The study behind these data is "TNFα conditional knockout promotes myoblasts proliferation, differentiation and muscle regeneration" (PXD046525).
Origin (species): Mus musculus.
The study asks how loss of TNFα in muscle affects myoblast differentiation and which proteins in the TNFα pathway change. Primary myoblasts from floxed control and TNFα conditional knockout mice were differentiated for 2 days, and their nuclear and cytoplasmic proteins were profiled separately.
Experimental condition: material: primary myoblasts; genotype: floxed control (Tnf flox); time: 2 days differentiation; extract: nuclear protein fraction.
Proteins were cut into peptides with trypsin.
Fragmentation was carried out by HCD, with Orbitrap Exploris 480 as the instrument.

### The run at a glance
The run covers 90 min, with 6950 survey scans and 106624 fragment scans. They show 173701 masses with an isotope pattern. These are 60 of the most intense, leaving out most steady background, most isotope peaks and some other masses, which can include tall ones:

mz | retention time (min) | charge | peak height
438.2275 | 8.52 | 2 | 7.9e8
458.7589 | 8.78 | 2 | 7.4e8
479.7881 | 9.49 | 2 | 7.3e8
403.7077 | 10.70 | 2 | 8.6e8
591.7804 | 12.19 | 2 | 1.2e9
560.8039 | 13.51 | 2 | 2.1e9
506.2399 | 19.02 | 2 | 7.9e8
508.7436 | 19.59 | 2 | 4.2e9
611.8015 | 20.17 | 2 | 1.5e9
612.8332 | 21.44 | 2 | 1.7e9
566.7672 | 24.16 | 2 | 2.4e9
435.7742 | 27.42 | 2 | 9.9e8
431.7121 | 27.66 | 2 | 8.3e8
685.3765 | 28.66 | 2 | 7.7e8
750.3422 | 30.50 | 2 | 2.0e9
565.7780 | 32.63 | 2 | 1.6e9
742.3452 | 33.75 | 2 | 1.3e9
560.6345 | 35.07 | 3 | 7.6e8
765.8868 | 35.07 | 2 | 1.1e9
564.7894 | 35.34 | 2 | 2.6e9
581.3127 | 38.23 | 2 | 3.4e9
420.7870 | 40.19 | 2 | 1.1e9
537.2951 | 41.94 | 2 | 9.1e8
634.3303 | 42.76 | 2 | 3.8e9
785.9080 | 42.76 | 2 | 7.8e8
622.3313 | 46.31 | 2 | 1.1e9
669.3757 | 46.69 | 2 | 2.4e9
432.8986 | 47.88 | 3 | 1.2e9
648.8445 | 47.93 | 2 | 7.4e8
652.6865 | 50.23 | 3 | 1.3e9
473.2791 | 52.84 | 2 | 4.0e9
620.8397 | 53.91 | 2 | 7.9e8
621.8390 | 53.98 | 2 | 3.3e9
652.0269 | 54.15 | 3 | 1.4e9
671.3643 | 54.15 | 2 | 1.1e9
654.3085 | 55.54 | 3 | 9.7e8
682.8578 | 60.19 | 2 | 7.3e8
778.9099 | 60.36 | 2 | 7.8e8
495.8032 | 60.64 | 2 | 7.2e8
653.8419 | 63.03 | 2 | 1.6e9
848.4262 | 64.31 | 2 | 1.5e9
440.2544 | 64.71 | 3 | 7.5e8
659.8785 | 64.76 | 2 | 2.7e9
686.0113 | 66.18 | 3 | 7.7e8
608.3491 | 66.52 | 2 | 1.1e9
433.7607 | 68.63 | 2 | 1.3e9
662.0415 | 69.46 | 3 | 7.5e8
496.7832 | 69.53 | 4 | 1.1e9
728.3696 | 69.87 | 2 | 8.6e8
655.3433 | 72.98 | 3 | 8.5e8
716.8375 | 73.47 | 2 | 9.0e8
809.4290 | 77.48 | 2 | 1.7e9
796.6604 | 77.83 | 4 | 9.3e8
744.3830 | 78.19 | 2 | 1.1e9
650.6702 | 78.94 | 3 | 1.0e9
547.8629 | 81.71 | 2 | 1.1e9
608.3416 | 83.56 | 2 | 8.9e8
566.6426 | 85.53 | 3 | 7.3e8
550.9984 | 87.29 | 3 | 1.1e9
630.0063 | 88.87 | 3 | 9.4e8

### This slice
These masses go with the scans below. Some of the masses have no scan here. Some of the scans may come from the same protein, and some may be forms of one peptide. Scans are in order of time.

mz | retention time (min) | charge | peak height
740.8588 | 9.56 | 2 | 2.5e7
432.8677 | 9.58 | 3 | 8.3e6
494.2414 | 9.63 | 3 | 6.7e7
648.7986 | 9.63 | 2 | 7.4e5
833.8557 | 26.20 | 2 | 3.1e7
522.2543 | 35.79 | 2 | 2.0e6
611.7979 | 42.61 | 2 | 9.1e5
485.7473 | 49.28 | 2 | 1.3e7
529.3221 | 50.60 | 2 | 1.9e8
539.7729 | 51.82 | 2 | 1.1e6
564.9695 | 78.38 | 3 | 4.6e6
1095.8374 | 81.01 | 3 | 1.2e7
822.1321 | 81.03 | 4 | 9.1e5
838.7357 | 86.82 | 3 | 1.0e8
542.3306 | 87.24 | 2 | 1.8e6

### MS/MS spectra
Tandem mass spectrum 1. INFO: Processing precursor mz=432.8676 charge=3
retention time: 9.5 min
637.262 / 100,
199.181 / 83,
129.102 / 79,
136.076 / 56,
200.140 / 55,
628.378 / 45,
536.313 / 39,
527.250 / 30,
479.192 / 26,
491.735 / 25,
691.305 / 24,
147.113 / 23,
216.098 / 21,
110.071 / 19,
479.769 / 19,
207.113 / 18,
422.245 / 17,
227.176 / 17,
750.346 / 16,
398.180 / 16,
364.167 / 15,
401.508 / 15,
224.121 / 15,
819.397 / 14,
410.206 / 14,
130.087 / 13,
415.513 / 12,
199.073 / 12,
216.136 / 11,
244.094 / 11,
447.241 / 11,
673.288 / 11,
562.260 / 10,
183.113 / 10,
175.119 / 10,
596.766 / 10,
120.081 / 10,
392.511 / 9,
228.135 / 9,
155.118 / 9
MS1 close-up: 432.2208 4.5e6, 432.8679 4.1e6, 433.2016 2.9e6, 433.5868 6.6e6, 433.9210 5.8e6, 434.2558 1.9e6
Ranking:
* NEAYKEDYHK: 99%
Protein: Annexin A6 (Anxa6, P14824)
Fragment matches: {"immonium H": 110.071, "y1-H2O": 129.102, "y1-NH3": 130.087, "immonium Y": 136.076, "y1": 147.113, "a2": 216.098, "y3++": 224.121, "b2": 244.094, "y6++": 410.206, "y3": 447.241, "y7++": 491.735, "y8++": 527.250, "y4": 562.260, "y5-H2O": 673.288, "y5": 691.305, "y6": 819.397}

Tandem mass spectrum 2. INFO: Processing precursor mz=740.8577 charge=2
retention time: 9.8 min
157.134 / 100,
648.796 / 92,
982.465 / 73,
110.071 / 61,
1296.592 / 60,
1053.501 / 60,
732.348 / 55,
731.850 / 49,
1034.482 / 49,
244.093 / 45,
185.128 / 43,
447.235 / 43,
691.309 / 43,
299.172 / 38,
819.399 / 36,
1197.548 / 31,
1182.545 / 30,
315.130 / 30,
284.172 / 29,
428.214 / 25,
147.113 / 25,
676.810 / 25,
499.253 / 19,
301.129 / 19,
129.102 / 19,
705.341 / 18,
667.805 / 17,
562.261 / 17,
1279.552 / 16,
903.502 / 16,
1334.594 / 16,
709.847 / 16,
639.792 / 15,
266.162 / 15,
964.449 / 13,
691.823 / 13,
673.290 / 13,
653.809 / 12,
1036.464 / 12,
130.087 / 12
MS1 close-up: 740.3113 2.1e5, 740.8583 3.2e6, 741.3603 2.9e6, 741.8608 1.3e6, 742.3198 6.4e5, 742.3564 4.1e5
Against scan 1, the neutral mass is about 184.12 Da heavier. The two peak together, so the shorter may have broken off the longer in the ion source. Shared peaks include that scan's y1, y3, y4, y5 and y6. Shifted by that mass: scan 1's b2 to 428.214 (b4 here).
Ranking:
* AINEAYKEDYHK: 99%
Protein: Annexin A6 (Anxa6, P14824)
Fragment matches: {"immonium H": 110.071, "y1-H2O": 129.102, "y1-NH3": 130.087, "y1": 147.113, "a2": 157.134, "b2": 185.128, "int. NE": 244.093, "y2-H2O": 266.162, "y2": 284.172, "b3": 299.172, "int. YH": 301.129, "int. NEA": 315.130, "b4": 428.214, "y3": 447.235, "b5": 499.253, "y4": 562.261, "y10-H2O++": 639.792, "y10++": 648.796, "b11++": 667.805, "y5-H2O": 673.290, "y5": 691.309, "y11++": 705.341, "prec-H2O++": 731.850, "prec-NH3++": 732.348, "y6": 819.399, "y7-H2O": 964.449, "y7": 982.465, "b9": 1034.482, "y8-NH3": 1036.464, "y8": 1053.501, "y9": 1182.545, "b10": 1197.548, "y10-NH3": 1279.552, "y10": 1296.592, "b11": 1334.594}

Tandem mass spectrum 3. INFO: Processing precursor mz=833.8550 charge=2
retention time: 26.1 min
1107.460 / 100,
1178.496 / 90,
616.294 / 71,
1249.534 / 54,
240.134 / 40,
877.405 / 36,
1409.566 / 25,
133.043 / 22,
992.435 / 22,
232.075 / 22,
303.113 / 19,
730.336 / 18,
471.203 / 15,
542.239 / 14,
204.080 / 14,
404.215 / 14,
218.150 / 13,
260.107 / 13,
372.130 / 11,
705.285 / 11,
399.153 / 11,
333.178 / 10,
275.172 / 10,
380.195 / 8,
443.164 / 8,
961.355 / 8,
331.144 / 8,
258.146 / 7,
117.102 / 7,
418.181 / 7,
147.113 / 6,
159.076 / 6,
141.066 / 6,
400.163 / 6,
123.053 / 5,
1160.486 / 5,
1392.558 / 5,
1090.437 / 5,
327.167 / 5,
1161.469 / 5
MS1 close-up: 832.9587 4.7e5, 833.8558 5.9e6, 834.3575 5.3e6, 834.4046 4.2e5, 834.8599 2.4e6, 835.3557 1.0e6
Ranking:
* GTVC(cam)AAN(deam)DFNPDADAK: 99%
Protein: Annexin A6 (Anxa6, P14824)
Fragment matches: {"immonium C(cam)": 133.043, "b2-H2O": 141.066, "y1": 147.113, "b2": 159.076, "int. C(cam)A-CO": 204.080, "y2": 218.150, "int. C(cam)A": 232.075, "b3-H2O": 240.134, "b3": 258.146, "int. VC(cam)": 260.107, "int. C(cam)AA": 303.113, "int. VC(cam)A": 331.144, "y3": 333.178, "int. PDAD": 399.153, "b4-H2O": 400.163, "y4": 404.215, "b5-H2O": 471.203, "b6-H2O": 542.239, "y6": 616.294, "y13++": 705.285, "y7": 730.336, "y8": 877.405, "y9": 992.435, "y10-NH3": 1090.437, "y10": 1107.460, "y11-H2O": 1160.486, "y11-NH3": 1161.469, "y11": 1178.496, "y12": 1249.534, "y13": 1409.566}

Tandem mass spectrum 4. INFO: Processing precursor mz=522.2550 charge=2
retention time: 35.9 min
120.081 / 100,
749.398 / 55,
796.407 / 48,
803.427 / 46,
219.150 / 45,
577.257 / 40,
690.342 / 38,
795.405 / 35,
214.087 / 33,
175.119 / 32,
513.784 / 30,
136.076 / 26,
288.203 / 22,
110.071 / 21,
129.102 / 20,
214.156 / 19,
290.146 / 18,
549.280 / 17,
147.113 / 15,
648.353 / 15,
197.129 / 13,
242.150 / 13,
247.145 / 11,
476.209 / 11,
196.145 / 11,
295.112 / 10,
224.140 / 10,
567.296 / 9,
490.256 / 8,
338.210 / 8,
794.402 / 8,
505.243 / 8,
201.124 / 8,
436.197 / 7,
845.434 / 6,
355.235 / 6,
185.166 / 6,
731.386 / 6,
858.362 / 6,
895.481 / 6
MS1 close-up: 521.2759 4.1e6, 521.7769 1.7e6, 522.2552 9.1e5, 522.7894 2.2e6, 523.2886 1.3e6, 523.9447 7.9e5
Ranking:
* FM(ox)TVLC(cam)TR: 99%
Protein: Annexin A6 (Anxa6, P14824)
Fragment matches: {"immonium F": 120.081, "y1": 175.119, "b2": 295.112, "y3": 436.197, "prec-CH4SO++": 490.256, "y4": 549.280, "y5": 648.353, "y6-H2O": 731.386, "y6": 749.398}
Apparently also in the isolation window: QLLLTADDR (2+, m/z 522.79): b2 242.150, y2 290.146, b3 355.235, y4 476.209, y5 577.257, y6 690.342, y7 803.427

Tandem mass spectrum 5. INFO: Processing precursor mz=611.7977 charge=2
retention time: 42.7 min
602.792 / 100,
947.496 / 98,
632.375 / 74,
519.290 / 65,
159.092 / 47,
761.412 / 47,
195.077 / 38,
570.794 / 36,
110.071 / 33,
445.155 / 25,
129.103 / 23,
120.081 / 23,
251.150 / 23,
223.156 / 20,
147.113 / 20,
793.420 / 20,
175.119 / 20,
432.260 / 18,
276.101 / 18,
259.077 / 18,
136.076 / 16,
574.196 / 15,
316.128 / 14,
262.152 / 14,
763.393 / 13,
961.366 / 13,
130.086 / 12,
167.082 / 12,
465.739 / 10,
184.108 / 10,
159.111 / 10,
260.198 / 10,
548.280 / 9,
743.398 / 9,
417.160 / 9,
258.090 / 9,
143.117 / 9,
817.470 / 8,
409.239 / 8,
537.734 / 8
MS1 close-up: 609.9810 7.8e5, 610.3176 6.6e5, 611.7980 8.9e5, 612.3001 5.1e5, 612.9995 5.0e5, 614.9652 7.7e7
Ranking:
* QM(ox)WELSAVSR: 99%
Protein: Annexin A6 (Anxa6, P14824)
Fragment matches: {"immonium W": 159.092, "y1": 175.119, "b2-H2O": 258.090, "b2-NH3": 259.077, "y2": 262.152, "b2": 276.101, "int. WE": 316.128, "y4": 432.260, "b3-NH3": 445.155, "y8-NH3++": 465.739, "y5": 519.290, "b4-NH3": 574.196, "prec-H2O++": 602.792, "y6": 632.375, "y7": 761.412, "y8": 947.496}

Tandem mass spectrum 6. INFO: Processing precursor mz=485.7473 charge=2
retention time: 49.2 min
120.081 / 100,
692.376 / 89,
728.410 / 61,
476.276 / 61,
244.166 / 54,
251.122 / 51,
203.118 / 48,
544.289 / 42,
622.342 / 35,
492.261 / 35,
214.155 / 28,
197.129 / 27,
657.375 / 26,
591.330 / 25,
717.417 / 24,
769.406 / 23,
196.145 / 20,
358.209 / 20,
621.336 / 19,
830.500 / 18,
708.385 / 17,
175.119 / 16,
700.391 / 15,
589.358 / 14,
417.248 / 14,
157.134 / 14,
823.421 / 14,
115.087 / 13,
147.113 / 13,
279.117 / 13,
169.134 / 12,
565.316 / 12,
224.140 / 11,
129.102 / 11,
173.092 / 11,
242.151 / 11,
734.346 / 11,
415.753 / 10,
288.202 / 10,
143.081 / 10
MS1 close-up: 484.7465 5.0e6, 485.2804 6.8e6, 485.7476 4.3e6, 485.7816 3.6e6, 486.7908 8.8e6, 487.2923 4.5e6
Ranking:
* FMTVLCTR: 99%
Protein: Annexin A6 (Anxa6, P14824)
Fragment matches: {"immonium F": 120.081, "y1": 175.119, "a2": 251.122, "b2": 279.117, "y4": 492.261, "y5": 591.330, "y6": 692.376, "y7": 823.421}

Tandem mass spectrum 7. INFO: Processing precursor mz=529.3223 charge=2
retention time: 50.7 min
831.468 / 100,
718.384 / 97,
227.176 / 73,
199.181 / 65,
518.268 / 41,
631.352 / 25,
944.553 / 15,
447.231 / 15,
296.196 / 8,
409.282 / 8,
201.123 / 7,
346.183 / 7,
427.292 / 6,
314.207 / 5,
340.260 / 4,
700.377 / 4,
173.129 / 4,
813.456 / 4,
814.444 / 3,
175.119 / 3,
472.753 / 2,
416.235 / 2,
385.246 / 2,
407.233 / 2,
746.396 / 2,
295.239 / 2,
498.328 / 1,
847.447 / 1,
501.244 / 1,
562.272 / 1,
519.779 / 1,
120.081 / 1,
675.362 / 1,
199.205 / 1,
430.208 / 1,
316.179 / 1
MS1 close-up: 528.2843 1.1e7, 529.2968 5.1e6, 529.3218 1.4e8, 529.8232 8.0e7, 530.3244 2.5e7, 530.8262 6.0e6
Ranking:
* ILISLATGNR: 99%
Protein: Annexin A6 (Anxa6, P14824)
Fragment matches: {"int. IS-CO": 173.129, "y1": 175.119, "a2": 199.181, "int. IS": 201.123, "b2": 227.176, "int. LIS-H2O": 296.196, "int. LIS": 314.207, "y6++": 316.179, "b3": 340.260, "y3": 346.183, "int. ISLA": 385.246, "y8-H2O++": 407.233, "b4-H2O": 409.282, "y8++": 416.235, "b4": 427.292, "y4-NH3": 430.208, "y4": 447.231, "y5-NH3": 501.244, "y5": 518.268, "y6": 631.352, "y7-H2O": 700.377, "y7": 718.384, "y8-H2O": 813.456, "y8-NH3": 814.444, "y8": 831.468, "y9": 944.553}

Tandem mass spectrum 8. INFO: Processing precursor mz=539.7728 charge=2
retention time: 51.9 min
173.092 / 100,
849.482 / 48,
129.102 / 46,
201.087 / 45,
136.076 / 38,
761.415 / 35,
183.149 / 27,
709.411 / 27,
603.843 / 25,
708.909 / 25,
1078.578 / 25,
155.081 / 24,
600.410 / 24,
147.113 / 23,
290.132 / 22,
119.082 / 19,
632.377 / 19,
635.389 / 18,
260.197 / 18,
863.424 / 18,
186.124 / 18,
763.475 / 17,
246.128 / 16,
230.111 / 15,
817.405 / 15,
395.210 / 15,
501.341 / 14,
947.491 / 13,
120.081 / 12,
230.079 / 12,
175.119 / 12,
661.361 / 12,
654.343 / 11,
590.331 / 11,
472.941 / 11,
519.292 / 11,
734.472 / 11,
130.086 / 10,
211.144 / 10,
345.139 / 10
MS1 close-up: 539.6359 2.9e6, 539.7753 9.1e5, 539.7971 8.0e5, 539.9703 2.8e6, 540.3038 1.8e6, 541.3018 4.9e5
Compared with scan 5, the neutral mass is about 144.05 Da lighter. The peaks in common include scan 5's y1, y5, y6, y7 and y8.
Ranking:
* MWELSAVSR: 90%
Protein: Annexin A6 (Anxa6, P14824)
Fragment matches: {"y1": 175.119, "a2": 290.132, "y5": 519.292, "y6": 632.377, "y7": 761.415, "b7": 817.405, "y8": 947.491}

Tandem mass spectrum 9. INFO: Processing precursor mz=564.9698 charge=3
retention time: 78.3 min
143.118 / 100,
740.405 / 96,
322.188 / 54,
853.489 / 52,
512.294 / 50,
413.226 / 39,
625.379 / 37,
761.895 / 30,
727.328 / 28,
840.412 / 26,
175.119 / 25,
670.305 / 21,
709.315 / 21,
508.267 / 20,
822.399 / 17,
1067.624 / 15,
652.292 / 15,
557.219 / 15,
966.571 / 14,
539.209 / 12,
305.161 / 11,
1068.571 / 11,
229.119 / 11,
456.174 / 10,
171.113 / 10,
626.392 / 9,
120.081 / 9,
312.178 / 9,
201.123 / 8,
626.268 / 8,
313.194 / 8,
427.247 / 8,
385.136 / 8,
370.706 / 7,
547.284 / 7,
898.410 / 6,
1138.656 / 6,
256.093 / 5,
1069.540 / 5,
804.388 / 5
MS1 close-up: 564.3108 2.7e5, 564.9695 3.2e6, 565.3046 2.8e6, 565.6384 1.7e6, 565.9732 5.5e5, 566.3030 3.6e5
Ranking:
* GIGT(-h2o)DEATIIDIVTHR: 45%
* GIGTD(-h2o)EATIIDIVTHR: 20%
* GIGTDE(-h2o)ATIIDIVTHR: 20%
Protein: Annexin A6 (Anxa6, P14824)
Fragment matches (best match): {"a2": 143.118, "b2": 171.113, "y1": 175.119, "int. VT": 201.123, "int. ID": 229.119, "int. GT(-h2o)D": 256.093, "y2": 312.178, "y5++": 313.194, "y6++": 370.706, "int. GT(-h2o)DE": 385.136, "y3": 413.226, "y7++": 427.247, "y14+++": 508.267, "y4": 512.294, "y5": 625.379, "b8-H2O": 709.315, "b8": 727.328, "y6": 740.405, "y14++": 761.895, "b9-H2O": 822.399, "b9": 840.412, "y7": 853.489, "y8": 966.571, "y9": 1067.624, "y10": 1138.656}

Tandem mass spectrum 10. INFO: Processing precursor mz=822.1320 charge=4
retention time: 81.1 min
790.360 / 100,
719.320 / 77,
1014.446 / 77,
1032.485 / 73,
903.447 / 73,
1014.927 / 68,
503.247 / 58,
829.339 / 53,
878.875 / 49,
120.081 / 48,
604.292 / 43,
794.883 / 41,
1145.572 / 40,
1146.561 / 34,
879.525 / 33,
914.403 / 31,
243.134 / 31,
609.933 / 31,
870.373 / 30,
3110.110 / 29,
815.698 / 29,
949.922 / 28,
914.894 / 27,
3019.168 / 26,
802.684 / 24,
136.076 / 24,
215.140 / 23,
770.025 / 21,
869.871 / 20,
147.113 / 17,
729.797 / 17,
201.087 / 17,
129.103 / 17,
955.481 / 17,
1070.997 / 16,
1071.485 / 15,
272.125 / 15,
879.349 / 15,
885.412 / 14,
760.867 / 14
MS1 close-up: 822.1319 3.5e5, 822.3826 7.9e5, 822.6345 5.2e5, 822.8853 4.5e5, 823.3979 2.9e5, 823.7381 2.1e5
Ranking:
* EEGGENRDQAQEDAQVAAEILEIADTPSGDK: 90%
Protein: Annexin A6 (Anxa6, P14824)
Fragment matches: {"y1-H2O": 129.103, "y1": 147.113, "int. AE": 201.087, "int. EI-CO": 215.140, "int. EI": 243.134, "int. AAE": 272.125, "y5": 503.247, "y6": 604.292, "y7": 719.320, "b13++": 729.797, "y8": 790.360, "b15++": 829.339, "b16-H2O++": 869.871, "b16-NH3++": 870.373, "b16++": 878.875, "y9": 903.447, "b17++": 914.403, "b18++": 949.922, "b19++": 1014.446, "y10": 1032.485, "y11": 1145.572}

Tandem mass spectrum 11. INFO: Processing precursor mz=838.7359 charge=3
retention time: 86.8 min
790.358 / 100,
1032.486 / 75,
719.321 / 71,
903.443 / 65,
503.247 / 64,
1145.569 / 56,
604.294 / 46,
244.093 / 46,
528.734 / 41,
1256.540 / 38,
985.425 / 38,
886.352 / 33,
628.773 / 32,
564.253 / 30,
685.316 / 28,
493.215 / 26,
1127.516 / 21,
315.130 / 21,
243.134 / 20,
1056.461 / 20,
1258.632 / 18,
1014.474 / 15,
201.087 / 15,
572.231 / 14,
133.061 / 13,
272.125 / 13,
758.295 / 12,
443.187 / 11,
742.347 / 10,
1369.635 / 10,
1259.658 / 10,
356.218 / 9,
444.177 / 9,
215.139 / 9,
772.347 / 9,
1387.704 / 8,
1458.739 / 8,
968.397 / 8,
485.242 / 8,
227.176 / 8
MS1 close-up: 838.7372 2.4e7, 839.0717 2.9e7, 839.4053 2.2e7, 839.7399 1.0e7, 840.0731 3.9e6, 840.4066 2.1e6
Compared with scan 10, the neutral mass is about 771.31 Da lighter. Recurring here: that scan's y5, y6, y7, y8, y9, y10 and y11.
Ranking:
* DQAQEDAQVAAEILEIADTPSGDK: 99%
Protein: Annexin A6 (Anxa6, P14824)
Fragment matches: {"int. AE": 201.087, "int. EI-CO": 215.139, "int. IL": 227.176, "int. EI": 243.134, "b2": 244.093, "int. AAE": 272.125, "b3": 315.130, "int. EIL": 356.218, "b4": 443.187, "y5": 503.247, "b5": 572.231, "y6": 604.294, "y7": 719.321, "b7": 758.295, "y8-H2O": 772.347, "y8": 790.358, "b8": 886.352, "y9": 903.443, "b9-NH3": 968.397, "b9": 985.425, "y10-H2O": 1014.474, "y10": 1032.486, "b10": 1056.461, "y11": 1145.569, "b12": 1256.540, "b13": 1369.635, "y13": 1387.704, "y14": 1458.739}

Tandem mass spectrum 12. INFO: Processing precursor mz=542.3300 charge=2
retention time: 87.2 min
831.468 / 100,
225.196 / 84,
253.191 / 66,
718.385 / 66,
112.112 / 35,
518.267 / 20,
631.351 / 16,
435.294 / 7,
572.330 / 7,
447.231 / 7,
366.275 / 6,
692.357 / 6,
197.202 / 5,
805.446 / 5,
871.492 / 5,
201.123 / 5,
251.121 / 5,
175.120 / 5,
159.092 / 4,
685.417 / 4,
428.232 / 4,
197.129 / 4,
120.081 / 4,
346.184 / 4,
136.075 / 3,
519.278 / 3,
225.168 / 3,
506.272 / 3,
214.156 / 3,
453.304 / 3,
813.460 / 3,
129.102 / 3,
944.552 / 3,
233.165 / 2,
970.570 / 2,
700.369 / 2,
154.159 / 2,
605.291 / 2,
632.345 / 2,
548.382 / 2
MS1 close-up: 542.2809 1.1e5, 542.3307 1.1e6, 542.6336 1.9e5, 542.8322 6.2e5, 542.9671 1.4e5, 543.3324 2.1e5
Relative to scan 7, the neutral mass is about 26.02 Da heavier. The peaks in common include scan 7's y1, y3, y4, y5, y6, y7, y8 and y9. Moved by the same mass: that scan's b2 to 253.191, b3 to 366.275, b4 to 453.304.
Ranking:
* (+26)-ILISLATGNR: 80%
Protein: Annexin A6 (Anxa6, P14824), if the peptide is right
Fragment matches: {"a1": 112.112, "y1": 175.120, "int. IS": 201.123, "a2": 225.196, "y5-NH3++": 251.121, "b2": 253.191, "y3": 346.184, "b3": 366.275, "b4-H2O": 435.294, "y4": 447.231, "b4": 453.304, "y5": 518.267, "b5-H2O": 548.382, "y6": 631.351, "y7-H2O": 700.369, "y7": 718.385, "y8-H2O": 813.460, "y8": 831.468, "y9": 944.552}

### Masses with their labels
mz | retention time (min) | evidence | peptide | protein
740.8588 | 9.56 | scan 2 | AINEAYKEDYHK | Anxa6
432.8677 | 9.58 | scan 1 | NEAYKEDYHK | Anxa6
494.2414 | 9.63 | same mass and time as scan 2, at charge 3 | AINEAYKEDYHK | Anxa6
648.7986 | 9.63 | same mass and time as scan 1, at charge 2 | NEAYKEDYHK | Anxa6
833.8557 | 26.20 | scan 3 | GTVC(cam)AAN(deam)DFNPDADAK | Anxa6
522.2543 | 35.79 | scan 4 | FM(ox)TVLC(cam)TR | Anxa6
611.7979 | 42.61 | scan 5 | QM(ox)WELSAVSR | Anxa6
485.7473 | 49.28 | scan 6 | FMTVLCTR | Anxa6
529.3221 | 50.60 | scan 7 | ILISLATGNR | Anxa6
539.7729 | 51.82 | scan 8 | MWELSAVSR | Anxa6
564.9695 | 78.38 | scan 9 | GIGT(-h2o)DEATIIDIVTHR (site uncertain) | Anxa6
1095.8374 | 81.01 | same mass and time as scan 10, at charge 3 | EEGGENRDQAQEDAQVAAEILEIADTPSGDK | Anxa6
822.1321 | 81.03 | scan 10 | EEGGENRDQAQEDAQVAAEILEIADTPSGDK | Anxa6
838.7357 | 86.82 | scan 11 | DQAQEDAQVAAEILEIADTPSGDK | Anxa6
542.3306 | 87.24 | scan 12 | (+26)-ILISLATGNR (uncertain) | Anxa6, if the peptide is right

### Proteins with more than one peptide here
- Scans 1, 2, 3, 4, 5, 6, 7, 8, 9, 10 and 11: 10 peptides of Annexin A6 (Anxa6, P14824). These scans cover residues 341-350, 355-370, 378-393, 472-483, 500-540 and 547-554 of its 673 residues. Scan 12 may belong here too.